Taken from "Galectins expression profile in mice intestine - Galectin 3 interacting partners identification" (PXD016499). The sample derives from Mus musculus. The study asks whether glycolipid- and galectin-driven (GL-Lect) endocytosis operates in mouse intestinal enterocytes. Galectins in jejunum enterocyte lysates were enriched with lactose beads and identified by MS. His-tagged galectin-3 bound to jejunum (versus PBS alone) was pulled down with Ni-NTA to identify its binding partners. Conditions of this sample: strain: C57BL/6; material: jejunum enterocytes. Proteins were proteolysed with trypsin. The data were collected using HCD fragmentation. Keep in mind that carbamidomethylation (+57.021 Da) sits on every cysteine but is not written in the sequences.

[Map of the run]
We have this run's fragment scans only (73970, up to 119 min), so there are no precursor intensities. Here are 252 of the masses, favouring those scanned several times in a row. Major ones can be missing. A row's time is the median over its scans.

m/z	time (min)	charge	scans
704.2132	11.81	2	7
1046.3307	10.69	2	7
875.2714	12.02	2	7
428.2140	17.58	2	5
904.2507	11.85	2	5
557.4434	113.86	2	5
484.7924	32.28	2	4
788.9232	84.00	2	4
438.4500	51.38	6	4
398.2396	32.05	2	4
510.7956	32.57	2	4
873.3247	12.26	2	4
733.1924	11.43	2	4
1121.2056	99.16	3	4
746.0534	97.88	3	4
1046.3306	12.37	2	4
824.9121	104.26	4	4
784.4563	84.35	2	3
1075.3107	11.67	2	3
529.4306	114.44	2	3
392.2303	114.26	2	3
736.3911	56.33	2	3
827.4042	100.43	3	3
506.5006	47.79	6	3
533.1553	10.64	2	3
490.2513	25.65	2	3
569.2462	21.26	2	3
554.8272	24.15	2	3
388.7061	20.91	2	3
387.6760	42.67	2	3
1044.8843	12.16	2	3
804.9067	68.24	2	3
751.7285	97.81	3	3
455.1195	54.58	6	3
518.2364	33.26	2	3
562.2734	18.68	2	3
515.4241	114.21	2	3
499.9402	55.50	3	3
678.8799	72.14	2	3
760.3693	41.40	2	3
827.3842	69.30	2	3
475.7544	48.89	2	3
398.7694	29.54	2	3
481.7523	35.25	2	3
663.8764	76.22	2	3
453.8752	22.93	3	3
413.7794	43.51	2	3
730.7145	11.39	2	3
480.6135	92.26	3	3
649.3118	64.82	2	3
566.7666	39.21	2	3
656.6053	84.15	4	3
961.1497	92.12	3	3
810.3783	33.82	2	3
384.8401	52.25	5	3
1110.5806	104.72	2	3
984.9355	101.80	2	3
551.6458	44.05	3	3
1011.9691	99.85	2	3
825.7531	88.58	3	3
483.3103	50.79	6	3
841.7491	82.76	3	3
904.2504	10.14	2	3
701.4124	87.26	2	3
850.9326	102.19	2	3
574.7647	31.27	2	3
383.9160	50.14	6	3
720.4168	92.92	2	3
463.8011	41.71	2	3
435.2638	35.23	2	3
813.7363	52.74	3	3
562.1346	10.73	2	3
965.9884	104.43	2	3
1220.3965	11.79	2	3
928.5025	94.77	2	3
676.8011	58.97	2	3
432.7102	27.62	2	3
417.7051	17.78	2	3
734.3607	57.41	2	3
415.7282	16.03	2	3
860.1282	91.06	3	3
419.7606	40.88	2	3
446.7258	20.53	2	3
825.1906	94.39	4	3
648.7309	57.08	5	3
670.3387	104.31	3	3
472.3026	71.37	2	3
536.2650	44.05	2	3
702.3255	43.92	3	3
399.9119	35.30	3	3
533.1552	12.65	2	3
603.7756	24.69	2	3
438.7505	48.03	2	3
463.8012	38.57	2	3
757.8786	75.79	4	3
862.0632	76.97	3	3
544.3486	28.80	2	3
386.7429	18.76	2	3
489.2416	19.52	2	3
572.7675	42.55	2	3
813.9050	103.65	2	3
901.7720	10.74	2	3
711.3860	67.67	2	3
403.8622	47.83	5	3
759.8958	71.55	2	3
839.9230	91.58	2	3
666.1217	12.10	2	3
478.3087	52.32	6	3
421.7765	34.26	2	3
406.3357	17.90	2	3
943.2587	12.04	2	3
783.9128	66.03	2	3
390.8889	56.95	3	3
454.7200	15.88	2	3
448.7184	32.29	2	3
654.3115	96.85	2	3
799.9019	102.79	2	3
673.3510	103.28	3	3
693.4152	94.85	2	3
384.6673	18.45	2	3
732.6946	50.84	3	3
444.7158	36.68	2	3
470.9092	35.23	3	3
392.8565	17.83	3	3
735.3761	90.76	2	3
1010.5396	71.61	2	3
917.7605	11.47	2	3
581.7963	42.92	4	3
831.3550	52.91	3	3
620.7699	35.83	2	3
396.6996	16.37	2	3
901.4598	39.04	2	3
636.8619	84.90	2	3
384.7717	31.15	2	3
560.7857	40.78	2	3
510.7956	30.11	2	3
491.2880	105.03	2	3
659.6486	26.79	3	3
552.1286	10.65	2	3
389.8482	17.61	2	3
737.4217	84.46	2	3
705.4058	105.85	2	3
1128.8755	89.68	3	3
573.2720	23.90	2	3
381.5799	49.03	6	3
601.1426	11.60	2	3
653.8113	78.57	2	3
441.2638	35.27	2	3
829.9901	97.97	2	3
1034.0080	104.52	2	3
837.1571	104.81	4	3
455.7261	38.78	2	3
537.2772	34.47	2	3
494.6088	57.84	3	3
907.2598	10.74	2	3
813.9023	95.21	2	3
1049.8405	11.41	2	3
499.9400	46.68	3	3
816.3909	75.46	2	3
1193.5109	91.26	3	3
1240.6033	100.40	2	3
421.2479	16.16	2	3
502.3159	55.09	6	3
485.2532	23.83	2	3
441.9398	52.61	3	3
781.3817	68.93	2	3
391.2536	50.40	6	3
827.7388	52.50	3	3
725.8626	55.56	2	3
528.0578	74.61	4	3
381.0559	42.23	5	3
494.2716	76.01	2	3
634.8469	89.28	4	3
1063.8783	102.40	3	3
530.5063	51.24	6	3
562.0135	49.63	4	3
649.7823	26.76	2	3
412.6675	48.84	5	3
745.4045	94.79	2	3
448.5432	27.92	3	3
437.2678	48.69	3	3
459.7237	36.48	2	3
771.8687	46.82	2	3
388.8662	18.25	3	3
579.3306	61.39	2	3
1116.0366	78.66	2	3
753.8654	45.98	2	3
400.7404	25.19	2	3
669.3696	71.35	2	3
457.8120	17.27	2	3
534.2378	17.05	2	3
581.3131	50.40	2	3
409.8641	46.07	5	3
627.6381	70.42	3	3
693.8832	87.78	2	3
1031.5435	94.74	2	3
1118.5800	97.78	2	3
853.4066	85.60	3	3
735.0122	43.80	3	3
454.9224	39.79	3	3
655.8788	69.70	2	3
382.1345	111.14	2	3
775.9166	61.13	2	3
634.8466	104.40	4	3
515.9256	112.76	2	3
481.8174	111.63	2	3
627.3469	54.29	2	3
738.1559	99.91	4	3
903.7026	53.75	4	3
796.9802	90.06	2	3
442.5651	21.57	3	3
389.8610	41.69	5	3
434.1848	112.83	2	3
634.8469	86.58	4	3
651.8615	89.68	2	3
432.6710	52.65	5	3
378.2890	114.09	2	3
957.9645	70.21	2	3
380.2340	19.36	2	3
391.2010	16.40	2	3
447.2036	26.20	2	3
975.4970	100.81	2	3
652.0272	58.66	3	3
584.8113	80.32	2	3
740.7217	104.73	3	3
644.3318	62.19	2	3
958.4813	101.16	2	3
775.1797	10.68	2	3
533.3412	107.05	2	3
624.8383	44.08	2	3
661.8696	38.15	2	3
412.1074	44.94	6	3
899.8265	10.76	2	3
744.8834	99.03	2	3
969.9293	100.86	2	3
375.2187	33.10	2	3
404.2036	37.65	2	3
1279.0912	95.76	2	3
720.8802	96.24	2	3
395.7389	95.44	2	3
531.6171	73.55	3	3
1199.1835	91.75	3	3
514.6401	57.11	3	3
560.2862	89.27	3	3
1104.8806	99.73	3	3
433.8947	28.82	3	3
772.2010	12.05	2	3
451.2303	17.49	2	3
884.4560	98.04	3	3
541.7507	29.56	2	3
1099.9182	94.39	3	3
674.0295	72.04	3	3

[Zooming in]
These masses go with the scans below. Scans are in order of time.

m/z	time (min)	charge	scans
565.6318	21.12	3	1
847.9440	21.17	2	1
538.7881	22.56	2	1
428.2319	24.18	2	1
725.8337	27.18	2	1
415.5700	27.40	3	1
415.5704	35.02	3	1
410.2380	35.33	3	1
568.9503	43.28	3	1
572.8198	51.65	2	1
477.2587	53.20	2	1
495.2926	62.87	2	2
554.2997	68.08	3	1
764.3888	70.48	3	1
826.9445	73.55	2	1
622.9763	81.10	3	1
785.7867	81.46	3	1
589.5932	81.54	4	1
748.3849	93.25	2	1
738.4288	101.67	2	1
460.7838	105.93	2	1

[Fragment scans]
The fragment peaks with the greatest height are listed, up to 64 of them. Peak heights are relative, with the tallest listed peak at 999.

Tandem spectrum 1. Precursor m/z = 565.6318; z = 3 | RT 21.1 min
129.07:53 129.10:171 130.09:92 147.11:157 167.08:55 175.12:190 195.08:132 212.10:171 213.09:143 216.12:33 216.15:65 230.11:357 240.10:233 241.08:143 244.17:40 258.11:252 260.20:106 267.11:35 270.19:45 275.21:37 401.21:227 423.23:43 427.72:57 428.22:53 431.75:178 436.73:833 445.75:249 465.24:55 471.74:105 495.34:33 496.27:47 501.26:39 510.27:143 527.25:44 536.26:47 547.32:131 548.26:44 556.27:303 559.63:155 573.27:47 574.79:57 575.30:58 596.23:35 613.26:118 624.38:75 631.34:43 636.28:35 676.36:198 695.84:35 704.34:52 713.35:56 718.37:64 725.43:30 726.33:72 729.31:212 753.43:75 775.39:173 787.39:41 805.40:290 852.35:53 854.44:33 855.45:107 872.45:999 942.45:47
Matches:
- RLPKEEHEETSAIR (99%)
What each peak is: {"175.12": "y1", "547.32": "y5", "676.36": "y6", "805.40": "y7", "942.45": "y8", "471.74": "y8++", "536.26": "y9++", "713.35": "y12++", "270.19": "b2", "495.34": "b4", "624.38": "b5", "753.43": "b6", "445.75": "b7++", "510.27": "b8++", "574.79": "b9++", "704.34": "b12++", "787.39": "y7-H2O", "527.25": "y9-H2O++", "501.26": "b8-H2O++", "695.84": "b12-NH3++", "725.43": "a6", "559.63": "precursor-H2O+++"}
Probable co-eluting peptide: QEPGSNQEIK (2+, m/z 565.28): y1 147.11, b2 258.11, y2 260.20, b6 613.26, y5 631.34, y6 718.37, y7 775.39, y8 872.45

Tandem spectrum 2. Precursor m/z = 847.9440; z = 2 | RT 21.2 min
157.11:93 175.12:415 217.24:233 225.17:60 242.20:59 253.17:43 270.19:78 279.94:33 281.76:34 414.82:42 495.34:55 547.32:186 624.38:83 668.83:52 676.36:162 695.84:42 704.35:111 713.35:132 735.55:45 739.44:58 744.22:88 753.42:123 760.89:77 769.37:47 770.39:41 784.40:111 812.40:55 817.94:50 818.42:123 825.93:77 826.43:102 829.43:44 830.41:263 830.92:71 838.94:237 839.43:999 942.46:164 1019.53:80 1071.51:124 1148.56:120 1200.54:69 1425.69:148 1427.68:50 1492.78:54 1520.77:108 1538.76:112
The same neutral mass as scan 1, in a different charge state and at about the same time. Shared peaks include that scan's b5, b6, b12++, y1, y5, y6, y8 and y12++.
Matches:
- RLPKEEHEETSAIR (99%)
What each peak is: {"175.12": "y1", "547.32": "y5", "676.36": "y6", "942.46": "y8", "1071.51": "y9", "1200.54": "y10", "1425.69": "y12", "713.35": "y12++", "1538.76": "y13", "270.19": "b2", "495.34": "b4", "624.38": "b5", "753.42": "b6", "1019.53": "b8", "1148.56": "b9", "668.83": "b11++", "704.35": "b12++", "1520.77": "b13", "760.89": "b13++", "157.11": "y1-H2O", "253.17": "b2-NH3", "695.84": "b12-NH3++", "242.20": "a2", "1492.78": "a13", "838.94": "precursor-H2O++", "839.43": "precursor-NH3++"}

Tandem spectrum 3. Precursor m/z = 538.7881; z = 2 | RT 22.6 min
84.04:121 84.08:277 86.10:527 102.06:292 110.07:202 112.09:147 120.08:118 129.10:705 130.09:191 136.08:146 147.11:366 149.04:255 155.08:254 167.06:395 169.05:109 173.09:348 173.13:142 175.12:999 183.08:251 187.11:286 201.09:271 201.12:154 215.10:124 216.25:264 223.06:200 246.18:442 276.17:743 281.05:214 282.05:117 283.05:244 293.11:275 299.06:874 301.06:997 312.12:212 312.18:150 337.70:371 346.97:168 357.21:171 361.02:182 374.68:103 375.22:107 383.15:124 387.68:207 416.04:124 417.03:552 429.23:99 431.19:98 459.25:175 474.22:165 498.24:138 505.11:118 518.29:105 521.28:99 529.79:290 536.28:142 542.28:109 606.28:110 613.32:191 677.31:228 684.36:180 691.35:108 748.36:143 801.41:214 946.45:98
Matches:
- LSSDRLETR (70%)
What each peak is: {"175.12": "y1", "276.17": "y2", "518.29": "y4", "337.70": "y5++", "201.12": "b2", "801.41": "b7", "946.45": "y8-NH3", "173.13": "a2", "529.79": "precursor-H2O++", "84.04": "imm E-H2O", "86.10": "imm L/I", "102.06": "imm E", "112.09": "imm R-NH3"}
Probable co-eluting peptide: EAEAAM[Oxidation]FHR (2+, m/z 539.24): b2 201.09, y2 312.18, y3 459.25, y4 606.28, y5 677.31, y6 748.36

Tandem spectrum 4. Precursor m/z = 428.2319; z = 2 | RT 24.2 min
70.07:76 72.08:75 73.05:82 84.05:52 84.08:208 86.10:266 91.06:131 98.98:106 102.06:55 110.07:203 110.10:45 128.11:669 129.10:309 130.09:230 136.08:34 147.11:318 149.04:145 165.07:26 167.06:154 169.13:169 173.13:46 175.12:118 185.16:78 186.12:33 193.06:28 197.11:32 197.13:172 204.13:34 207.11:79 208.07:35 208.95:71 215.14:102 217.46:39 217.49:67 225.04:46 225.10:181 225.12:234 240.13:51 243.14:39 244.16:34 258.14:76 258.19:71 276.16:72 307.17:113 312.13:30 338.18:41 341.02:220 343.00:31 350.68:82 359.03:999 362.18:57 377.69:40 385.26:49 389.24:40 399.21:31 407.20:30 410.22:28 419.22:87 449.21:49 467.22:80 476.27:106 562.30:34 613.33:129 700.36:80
Matches:
- [Acetyl]-LSHSIEK (90%)
What each peak is: {"147.11": "y1", "276.16": "y2", "389.24": "y3", "476.27": "y4", "613.33": "y5", "307.17": "y5++", "700.36": "y6", "350.68": "y6++", "243.14": "b2", "467.22": "b4", "129.10": "y1-H2O", "130.09": "y1-NH3", "258.14": "y2-H2O", "225.12": "b2-H2O", "362.18": "b3-H2O", "449.21": "b4-H2O", "562.30": "b5-H2O", "128.11": "a1", "215.14": "a2", "419.22": "precursor-H2O++", "225.10": "internal-SH", "312.13": "internal-SHS", "338.18": "internal-HSI", "84.05": "imm E-H2O", "84.08": "imm K-NH3", "86.10": "imm L/I", "102.06": "imm E", "110.07": "imm H"}

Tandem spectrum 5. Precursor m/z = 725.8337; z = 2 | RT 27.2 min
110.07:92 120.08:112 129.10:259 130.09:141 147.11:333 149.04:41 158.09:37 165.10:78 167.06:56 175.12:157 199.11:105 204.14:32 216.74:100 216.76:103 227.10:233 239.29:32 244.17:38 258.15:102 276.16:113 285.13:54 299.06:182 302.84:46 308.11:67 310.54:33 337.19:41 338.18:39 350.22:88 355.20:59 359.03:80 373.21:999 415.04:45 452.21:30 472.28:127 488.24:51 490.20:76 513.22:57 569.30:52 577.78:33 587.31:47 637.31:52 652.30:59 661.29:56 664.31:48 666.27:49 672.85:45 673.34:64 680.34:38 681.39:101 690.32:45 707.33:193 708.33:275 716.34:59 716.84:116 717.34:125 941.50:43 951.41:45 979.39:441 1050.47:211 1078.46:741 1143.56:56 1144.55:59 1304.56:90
Matches:
- FCSDRPSEVPEK (99%)
What each peak is: {"147.11": "y1", "276.16": "y2", "373.21": "y3", "472.28": "y4", "941.50": "y8", "1143.56": "y10", "652.30": "y11++", "308.11": "b2", "666.27": "b5", "979.39": "b8", "490.20": "b8++", "1078.46": "b9", "1304.56": "b11", "129.10": "y1-H2O", "130.09": "y1-NH3", "258.15": "y2-H2O", "355.20": "y3-H2O", "1050.47": "a9", "716.84": "precursor-H2O++", "199.11": "internal-PE-CO", "227.10": "internal-PE", "120.08": "imm F", "717.34": "precursor-H2O++ iso1", "1144.55": "y10 iso1"}

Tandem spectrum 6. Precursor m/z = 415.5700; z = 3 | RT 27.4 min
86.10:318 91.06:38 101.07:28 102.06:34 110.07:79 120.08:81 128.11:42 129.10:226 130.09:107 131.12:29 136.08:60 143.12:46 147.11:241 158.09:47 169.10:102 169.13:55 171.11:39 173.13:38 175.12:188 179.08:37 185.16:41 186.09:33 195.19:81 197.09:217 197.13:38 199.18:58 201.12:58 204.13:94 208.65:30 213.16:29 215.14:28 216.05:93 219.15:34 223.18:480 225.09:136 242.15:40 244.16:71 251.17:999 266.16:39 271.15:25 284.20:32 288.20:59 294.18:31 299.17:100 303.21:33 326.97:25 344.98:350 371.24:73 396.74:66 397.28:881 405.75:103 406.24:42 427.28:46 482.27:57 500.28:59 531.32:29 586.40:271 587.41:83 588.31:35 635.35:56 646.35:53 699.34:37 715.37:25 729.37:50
Matches:
- [Acetyl]-SRLTVDDIRK (35%)
What each peak is: {"147.11": "y1", "303.21": "y2", "208.65": "y3++", "531.32": "y4", "266.16": "y4++", "646.35": "y5", "500.28": "b4", "129.10": "y1-H2O", "130.09": "y1-NH3", "482.27": "b4-H2O", "102.06": "a1", "371.24": "a3", "86.10": "imm L/I"}

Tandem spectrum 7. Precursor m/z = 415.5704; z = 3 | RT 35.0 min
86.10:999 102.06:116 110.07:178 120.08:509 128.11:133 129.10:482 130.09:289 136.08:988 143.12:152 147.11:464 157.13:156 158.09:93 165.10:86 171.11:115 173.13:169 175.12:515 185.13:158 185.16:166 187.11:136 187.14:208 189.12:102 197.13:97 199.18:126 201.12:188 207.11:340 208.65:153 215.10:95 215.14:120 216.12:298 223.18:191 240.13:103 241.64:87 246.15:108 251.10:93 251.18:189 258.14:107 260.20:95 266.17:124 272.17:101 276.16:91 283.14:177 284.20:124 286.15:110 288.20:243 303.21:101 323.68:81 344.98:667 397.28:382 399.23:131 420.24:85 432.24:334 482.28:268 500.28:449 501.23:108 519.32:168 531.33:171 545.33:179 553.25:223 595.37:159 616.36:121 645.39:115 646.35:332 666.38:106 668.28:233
Matches:
- [Acetyl]-SRLTVDDIRK (70%)
What each peak is: {"147.11": "y1", "303.21": "y2", "208.65": "y3++", "531.33": "y4", "266.17": "y4++", "646.35": "y5", "323.68": "y5++", "399.23": "b3", "500.28": "b4", "129.10": "y1-H2O", "130.09": "y1-NH3", "482.28": "b4-H2O", "241.64": "b4-H2O++", "102.06": "a1", "86.10": "imm L/I"}

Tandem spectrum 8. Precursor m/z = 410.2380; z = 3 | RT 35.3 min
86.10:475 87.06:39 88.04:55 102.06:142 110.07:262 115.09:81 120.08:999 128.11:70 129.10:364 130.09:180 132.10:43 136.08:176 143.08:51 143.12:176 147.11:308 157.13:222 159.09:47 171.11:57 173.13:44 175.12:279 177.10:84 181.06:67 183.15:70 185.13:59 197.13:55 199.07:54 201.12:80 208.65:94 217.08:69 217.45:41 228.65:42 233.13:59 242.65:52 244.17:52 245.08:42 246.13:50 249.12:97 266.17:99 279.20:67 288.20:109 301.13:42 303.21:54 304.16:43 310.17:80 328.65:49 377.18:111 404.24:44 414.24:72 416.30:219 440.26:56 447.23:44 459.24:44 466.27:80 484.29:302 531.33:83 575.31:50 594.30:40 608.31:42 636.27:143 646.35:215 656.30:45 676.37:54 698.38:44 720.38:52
Matches:
- [Delta:H(2)C(2)]-SRLTVDDIRK (75%)
What each peak is: {"147.11": "y1", "303.21": "y2", "416.30": "y3", "208.65": "y3++", "266.17": "y4++", "646.35": "y5", "484.29": "b4", "242.65": "b4++", "698.38": "b6", "129.10": "y1-H2O", "130.09": "y1-NH3", "466.27": "b4-H2O", "404.24": "precursor-H2O+++", "86.10": "imm L/I", "88.04": "imm D"}

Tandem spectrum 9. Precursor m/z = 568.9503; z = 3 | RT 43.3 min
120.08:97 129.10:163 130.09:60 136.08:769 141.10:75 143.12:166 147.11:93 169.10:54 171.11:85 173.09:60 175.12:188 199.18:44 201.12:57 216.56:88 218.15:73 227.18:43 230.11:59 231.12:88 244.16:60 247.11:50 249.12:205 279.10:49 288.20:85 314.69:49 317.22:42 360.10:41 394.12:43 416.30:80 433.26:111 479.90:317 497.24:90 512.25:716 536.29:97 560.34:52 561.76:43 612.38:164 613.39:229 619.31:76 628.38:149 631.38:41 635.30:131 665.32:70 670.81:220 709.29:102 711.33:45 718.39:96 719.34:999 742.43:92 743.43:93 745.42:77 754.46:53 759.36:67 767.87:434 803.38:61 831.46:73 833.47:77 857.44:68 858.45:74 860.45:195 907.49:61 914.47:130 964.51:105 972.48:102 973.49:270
Matches:
- VAPPAFEGRDEPYTR (99%)
What each peak is: {"175.12": "y1", "536.29": "y4", "665.32": "y5", "497.24": "y8++", "561.76": "y9++", "635.30": "y10++", "670.81": "y11++", "719.34": "y12++", "479.90": "y12+++", "767.87": "y13++", "803.38": "y14++", "171.11": "b2", "759.36": "y13-NH3++", "907.49": "b9-H2O", "512.25": "b10-NH3++", "143.12": "a2", "141.10": "internal-AP-CO", "169.10": "internal-AP", "120.08": "imm F", "136.08": "imm Y"}

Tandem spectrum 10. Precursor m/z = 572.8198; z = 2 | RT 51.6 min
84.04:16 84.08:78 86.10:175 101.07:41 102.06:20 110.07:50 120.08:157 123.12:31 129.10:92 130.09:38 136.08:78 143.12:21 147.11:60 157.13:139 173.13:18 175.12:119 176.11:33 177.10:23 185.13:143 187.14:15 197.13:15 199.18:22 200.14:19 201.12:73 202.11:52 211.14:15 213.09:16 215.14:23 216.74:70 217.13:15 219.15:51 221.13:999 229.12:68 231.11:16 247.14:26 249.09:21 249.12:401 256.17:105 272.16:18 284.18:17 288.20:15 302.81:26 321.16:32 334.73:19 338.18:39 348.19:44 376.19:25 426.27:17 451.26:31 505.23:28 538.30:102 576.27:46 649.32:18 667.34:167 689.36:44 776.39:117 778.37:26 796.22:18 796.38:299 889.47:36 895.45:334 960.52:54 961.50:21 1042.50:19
Matches:
- AIALSLAESNR (99%)
What each peak is: {"175.12": "y1", "376.19": "y3", "505.23": "y4", "576.27": "y5", "689.36": "y6", "776.39": "y7", "889.47": "y8", "960.52": "y9", "185.13": "b2", "256.17": "b3", "157.13": "a2", "272.16": "internal-ALS", "84.04": "imm E-H2O", "86.10": "imm L/I", "102.06": "imm E"}
Probable co-eluting peptide: TFVEESIYR (2+, m/z 572.29): b2 249.12, y2 338.18, b3 348.19, y4 538.30, y5 667.34, y6 796.38, y7 895.45

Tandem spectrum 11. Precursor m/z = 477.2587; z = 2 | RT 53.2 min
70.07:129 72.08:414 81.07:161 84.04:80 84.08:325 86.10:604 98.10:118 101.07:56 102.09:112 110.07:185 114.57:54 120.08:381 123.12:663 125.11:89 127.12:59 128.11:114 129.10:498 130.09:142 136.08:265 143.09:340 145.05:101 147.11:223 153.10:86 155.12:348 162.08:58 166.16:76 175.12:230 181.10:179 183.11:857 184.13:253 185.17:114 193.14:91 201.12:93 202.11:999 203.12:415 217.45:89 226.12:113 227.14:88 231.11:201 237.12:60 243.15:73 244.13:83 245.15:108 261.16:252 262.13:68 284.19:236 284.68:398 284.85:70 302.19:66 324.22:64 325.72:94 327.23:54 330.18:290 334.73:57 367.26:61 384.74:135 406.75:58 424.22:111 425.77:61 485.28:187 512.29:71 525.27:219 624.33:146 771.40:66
Matches:
- [Delta:H(2)C(2)]-VGFVTYNK (85%)
What each peak is: {"147.11": "y1", "261.16": "y2", "424.22": "y3", "525.27": "y4", "624.33": "y5", "771.40": "y6", "183.11": "b2", "330.18": "b3", "129.10": "y1-H2O", "130.09": "y1-NH3", "243.15": "y2-H2O", "244.13": "y2-NH3", "512.29": "b5-H2O", "98.10": "a1", "155.12": "a2", "72.08": "imm V", "84.08": "imm K-NH3", "120.08": "imm F", "136.08": "imm Y"}

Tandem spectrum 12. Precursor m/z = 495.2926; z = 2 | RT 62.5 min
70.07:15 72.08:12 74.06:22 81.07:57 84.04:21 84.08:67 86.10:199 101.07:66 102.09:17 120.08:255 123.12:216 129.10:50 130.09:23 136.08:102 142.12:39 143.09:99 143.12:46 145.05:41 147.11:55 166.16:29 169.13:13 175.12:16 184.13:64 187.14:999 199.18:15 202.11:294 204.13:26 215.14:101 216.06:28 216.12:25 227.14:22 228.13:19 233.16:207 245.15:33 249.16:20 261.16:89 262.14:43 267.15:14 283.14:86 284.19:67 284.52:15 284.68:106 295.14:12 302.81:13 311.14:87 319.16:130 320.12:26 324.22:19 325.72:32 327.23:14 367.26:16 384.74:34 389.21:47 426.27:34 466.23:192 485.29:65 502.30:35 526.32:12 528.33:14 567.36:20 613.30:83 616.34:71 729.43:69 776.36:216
Matches:
- FLINLGQGK (99%)
What each peak is: {"147.11": "y1", "204.13": "y2", "389.21": "y4", "502.30": "y5", "616.34": "y6", "729.43": "y7", "261.16": "b2", "129.10": "y1-H2O", "130.09": "y1-NH3", "233.16": "a2", "84.04": "imm Q-NH3", "84.08": "imm K-NH3", "86.10": "imm L/I", "101.07": "imm Q", "120.08": "imm F"}
Probable co-eluting peptide: TIYFFGDK (2+, m/z 495.75): b2 215.14, y2 262.14, y3 319.16, y4 466.23, y5 613.30, y6 776.36

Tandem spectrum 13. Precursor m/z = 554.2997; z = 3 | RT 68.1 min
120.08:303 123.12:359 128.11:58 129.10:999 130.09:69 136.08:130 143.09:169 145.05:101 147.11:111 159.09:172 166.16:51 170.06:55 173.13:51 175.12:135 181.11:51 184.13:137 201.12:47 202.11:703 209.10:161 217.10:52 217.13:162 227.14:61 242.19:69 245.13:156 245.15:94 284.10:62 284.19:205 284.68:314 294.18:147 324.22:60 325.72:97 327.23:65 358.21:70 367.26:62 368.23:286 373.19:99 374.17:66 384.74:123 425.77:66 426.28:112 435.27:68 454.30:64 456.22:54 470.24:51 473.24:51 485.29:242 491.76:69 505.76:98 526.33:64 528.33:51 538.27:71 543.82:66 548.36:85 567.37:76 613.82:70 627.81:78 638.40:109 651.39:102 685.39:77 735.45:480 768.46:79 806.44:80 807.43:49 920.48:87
Matches:
- HANSKPFEVPFLKF (90%)
What each peak is: {"294.18": "y2", "651.39": "y5", "209.10": "b2", "538.27": "b5", "456.22": "b8++", "505.76": "b9++", "627.81": "b11++", "181.11": "a2", "120.08": "imm F"}

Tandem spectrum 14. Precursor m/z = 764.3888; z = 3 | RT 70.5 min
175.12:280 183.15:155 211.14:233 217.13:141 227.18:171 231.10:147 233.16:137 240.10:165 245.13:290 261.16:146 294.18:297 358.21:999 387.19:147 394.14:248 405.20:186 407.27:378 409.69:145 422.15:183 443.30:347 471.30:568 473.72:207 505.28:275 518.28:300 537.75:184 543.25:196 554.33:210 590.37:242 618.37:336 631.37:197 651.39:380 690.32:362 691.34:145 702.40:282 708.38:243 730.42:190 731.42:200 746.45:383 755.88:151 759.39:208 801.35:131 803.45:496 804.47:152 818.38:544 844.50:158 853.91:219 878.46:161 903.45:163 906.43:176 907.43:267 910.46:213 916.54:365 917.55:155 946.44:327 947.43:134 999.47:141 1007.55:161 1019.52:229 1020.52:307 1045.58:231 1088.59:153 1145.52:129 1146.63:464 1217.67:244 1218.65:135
Matches:
- QREEFQQQATELTAIIEEK (99%)
What each peak is: {"405.20": "y3", "518.28": "y4", "631.37": "y5", "702.40": "y6", "803.45": "y7", "916.54": "y8", "1045.58": "y9", "1146.63": "y10", "1217.67": "y11", "543.25": "b4", "690.32": "b5", "818.38": "b6", "409.69": "b6++", "946.44": "b7", "473.72": "b7++", "537.75": "b8++", "1145.52": "b9", "387.19": "y3-H2O", "801.35": "b6-NH3"}

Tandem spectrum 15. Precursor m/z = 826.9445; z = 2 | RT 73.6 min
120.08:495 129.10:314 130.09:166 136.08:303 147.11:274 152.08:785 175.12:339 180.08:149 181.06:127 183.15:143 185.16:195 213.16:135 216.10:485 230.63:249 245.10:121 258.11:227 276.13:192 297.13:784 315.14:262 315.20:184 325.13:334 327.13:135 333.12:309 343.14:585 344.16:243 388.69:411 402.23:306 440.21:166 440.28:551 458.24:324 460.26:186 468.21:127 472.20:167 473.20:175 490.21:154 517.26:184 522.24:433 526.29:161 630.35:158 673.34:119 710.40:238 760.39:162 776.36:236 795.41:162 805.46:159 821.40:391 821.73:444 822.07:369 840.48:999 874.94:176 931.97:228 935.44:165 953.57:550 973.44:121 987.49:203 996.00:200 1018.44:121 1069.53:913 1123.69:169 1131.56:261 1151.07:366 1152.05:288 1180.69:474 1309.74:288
Matches:
- SQQEGGILPLLDSPAK (99%)
What each peak is: {"147.11": "y1", "315.20": "y3", "402.23": "y4", "517.26": "y5", "630.35": "y6", "840.48": "y8", "953.57": "y9", "1180.69": "y12", "1309.74": "y13", "216.10": "b2", "344.16": "b3", "473.20": "b4", "129.10": "y1-H2O", "130.09": "y1-NH3", "710.40": "y14-H2O++", "327.13": "b3-NH3", "526.29": "internal-PLLDS"}

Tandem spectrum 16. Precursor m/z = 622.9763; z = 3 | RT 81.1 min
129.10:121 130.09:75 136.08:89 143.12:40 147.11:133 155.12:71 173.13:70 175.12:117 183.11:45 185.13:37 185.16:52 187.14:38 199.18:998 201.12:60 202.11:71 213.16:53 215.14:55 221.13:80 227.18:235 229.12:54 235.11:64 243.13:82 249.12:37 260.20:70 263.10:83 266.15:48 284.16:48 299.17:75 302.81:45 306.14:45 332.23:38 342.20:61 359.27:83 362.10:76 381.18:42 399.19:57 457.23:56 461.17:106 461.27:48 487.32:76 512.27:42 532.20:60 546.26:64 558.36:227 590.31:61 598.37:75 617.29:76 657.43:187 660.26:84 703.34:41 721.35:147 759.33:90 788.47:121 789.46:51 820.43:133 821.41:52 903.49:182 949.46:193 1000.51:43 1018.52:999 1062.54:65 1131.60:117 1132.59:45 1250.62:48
Matches:
- [Acetyl]-LQDFASTIEVMEEGKK (85%)
What each peak is: {"147.11": "y1", "332.23": "y3", "461.27": "y4", "590.31": "y5", "721.35": "y6", "820.43": "y7", "949.46": "y8", "1062.54": "y9", "1250.62": "y11", "284.16": "b2", "399.19": "b3", "546.26": "b4", "617.29": "b5", "129.10": "y1-H2O", "130.09": "y1-NH3", "703.34": "y6-H2O", "266.15": "b2-H2O", "381.18": "b3-H2O"}

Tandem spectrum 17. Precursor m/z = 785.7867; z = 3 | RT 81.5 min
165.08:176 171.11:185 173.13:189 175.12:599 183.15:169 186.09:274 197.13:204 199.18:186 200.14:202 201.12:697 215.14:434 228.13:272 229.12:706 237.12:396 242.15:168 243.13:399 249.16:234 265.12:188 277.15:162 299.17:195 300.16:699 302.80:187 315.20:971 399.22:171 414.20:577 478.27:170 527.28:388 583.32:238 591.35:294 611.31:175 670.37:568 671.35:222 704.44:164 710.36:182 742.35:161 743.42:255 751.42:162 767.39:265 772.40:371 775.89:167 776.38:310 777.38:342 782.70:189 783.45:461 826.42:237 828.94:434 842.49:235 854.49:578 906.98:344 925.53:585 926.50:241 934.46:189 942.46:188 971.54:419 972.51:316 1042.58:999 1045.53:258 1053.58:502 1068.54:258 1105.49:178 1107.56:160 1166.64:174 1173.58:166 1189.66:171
Matches:
- GIGHLLLKDELLQAALSLSHAR (98%)
What each peak is: {"175.12": "y1", "583.32": "y5", "670.37": "y6", "783.45": "y7", "854.49": "y8", "925.53": "y9", "1053.58": "y10", "171.11": "b2", "228.13": "b3", "478.27": "b5", "591.35": "b6", "704.44": "b7", "200.14": "a3"}

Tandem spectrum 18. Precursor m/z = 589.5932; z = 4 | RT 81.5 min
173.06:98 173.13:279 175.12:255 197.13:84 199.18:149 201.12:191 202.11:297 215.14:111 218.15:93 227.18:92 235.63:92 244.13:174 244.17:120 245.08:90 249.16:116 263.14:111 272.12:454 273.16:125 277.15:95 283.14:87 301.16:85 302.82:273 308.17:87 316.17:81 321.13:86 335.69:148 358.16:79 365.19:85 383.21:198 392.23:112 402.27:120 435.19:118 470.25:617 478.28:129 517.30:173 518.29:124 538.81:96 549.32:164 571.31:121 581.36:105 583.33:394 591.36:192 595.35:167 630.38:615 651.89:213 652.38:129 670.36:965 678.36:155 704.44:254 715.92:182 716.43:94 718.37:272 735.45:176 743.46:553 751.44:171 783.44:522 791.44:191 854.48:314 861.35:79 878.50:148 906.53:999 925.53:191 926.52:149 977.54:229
The same neutral mass as scan 17, at another charge and at about the same time. The peaks in common include that scan's b6, b7, y1, y5, y6, y7, y8 and y9.
Matches:
- GIGHLLLKDELLQAALSLSHAR (99%)
What each peak is: {"175.12": "y1", "383.21": "y3", "470.25": "y4", "235.63": "y4++", "583.33": "y5", "670.36": "y6", "335.69": "y6++", "783.44": "y7", "392.23": "y7++", "854.48": "y8", "925.53": "y9", "365.19": "b4", "478.28": "b5", "591.36": "b6", "704.44": "b7", "538.81": "b10++", "595.35": "b11++", "651.89": "b12++", "715.92": "b13++", "751.44": "b14++", "518.29": "y10-H2O++", "878.50": "b17-NH3++", "173.13": "internal-LS-CO", "199.18": "internal-LL-CO", "201.12": "internal-LS", "227.18": "internal-LL", "244.13": "internal-KD", "245.08": "internal-DE", "308.17": "internal-IGH", "358.16": "internal-DEL"}
Probable co-eluting peptide: DGVYILDLAAK (2+, m/z 589.33): b2 173.06, y2 218.15, b3 272.12, y4 402.27, b4 435.19, y5 517.30, y6 630.38, y7 743.46, y8 906.53

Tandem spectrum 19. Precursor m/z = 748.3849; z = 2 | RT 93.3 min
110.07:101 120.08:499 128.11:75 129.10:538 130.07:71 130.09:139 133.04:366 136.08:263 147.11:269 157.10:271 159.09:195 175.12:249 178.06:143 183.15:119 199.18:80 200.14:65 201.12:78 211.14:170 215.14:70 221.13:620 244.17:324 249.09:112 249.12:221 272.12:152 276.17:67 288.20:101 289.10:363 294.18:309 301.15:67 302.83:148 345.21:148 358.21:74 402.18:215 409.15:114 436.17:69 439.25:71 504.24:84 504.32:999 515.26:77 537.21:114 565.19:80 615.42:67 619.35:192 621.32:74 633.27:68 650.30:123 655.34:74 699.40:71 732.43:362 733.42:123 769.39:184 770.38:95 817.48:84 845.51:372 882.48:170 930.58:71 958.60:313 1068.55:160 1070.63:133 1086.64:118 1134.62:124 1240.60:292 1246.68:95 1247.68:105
Matches:
- GVVGDWINYFTPK (99%)
What each peak is: {"147.11": "y1", "244.17": "y2", "345.21": "y3", "655.34": "y5", "769.39": "y6", "882.48": "y7", "1068.55": "y8", "1240.60": "y10", "157.10": "b2", "130.09": "y1-NH3", "129.10": "a2", "272.12": "internal-VGD", "120.08": "imm F", "136.08": "imm Y", "159.09": "imm W"}
Probable co-eluting peptide: TFCQLILDPIFK (2+, m/z 747.90): b2 249.12, y2 294.18, b3 409.15, y4 504.32, b4 537.21, y5 619.35, b5 650.30, y6 732.43, y7 845.51, y8 958.60, y10 1246.68

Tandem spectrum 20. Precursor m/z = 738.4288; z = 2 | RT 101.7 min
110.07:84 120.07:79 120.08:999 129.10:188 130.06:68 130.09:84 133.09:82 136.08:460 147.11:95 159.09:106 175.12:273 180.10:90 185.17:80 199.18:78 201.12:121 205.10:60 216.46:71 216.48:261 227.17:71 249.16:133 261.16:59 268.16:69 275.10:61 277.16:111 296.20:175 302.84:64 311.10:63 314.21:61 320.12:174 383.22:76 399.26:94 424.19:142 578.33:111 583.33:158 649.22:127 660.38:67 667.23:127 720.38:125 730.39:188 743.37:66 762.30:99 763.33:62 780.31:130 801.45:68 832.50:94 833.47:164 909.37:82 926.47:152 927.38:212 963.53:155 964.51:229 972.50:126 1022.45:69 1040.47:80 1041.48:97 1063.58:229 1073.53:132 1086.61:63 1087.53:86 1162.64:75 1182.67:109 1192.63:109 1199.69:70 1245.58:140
Matches:
- LSLVVMLTTLTER (99%)
What each peak is: {"175.12": "y1", "720.38": "y6", "833.47": "y7", "964.51": "y8", "1063.58": "y9", "1162.64": "y10", "201.12": "b2", "314.21": "b3", "296.20": "b3-H2O"}

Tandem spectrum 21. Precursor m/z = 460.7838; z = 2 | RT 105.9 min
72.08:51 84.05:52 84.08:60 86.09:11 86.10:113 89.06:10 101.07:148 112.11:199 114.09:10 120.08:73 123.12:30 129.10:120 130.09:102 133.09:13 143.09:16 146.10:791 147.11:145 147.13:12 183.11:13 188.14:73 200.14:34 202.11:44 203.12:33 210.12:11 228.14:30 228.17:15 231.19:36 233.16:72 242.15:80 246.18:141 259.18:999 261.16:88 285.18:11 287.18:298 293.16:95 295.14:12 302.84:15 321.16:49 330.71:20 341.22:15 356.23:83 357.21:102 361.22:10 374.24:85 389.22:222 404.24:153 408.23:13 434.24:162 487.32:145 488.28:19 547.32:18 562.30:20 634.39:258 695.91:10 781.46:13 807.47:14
Matches:
- [Delta:H(2)C(2)]-LFFLQVK (85%)
What each peak is: {"147.11": "y1", "246.18": "y2", "374.24": "y3", "487.32": "y4", "634.39": "y5", "781.46": "y6", "287.18": "b2", "434.24": "b3", "547.32": "b4", "129.10": "y1-H2O", "130.09": "y1-NH3", "228.17": "y2-H2O", "356.23": "y3-H2O", "357.21": "y3-NH3", "112.11": "a1", "259.18": "a2", "200.14": "internal-QV-CO", "228.14": "internal-QV", "233.16": "internal-FL-CO", "242.15": "internal-LQ", "261.16": "internal-FL", "295.14": "internal-FF", "341.22": "internal-LQV", "389.22": "internal-FLQ", "408.23": "internal-FFL", "488.28": "internal-FLQV", "72.08": "imm V", "84.05": "imm Q-NH3", "84.08": "imm K-NH3", "86.10": "imm L/I", "101.07": "imm Q", "120.08": "imm F"}

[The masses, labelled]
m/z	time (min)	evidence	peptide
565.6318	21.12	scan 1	RLPKEEHEETSAIR
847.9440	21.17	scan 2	RLPKEEHEETSAIR
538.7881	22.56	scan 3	LSSDRLETR (uncertain)
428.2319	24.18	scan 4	[Acetyl]-LSHSIEK
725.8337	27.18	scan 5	FCSDRPSEVPEK
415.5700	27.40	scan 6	[Acetyl]-SRLTVDDIRK (only a guess)
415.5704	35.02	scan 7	[Acetyl]-SRLTVDDIRK (uncertain)
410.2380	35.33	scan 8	[Delta:H(2)C(2)]-SRLTVDDIRK (uncertain)
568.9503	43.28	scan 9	VAPPAFEGRDEPYTR
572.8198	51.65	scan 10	AIALSLAESNR
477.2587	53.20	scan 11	[Delta:H(2)C(2)]-VGFVTYNK
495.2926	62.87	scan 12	FLINLGQGK
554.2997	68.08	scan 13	HANSKPFEVPFLKF
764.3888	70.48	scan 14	QREEFQQQATELTAIIEEK
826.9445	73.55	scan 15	SQQEGGILPLLDSPAK
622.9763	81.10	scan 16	[Acetyl]-LQDFASTIEVMEEGKK
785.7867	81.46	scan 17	GIGHLLLKDELLQAALSLSHAR
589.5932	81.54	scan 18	GIGHLLLKDELLQAALSLSHAR
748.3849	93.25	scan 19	GVVGDWINYFTPK
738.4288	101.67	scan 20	LSLVVMLTTLTER
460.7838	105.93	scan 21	[Delta:H(2)C(2)]-LFFLQVK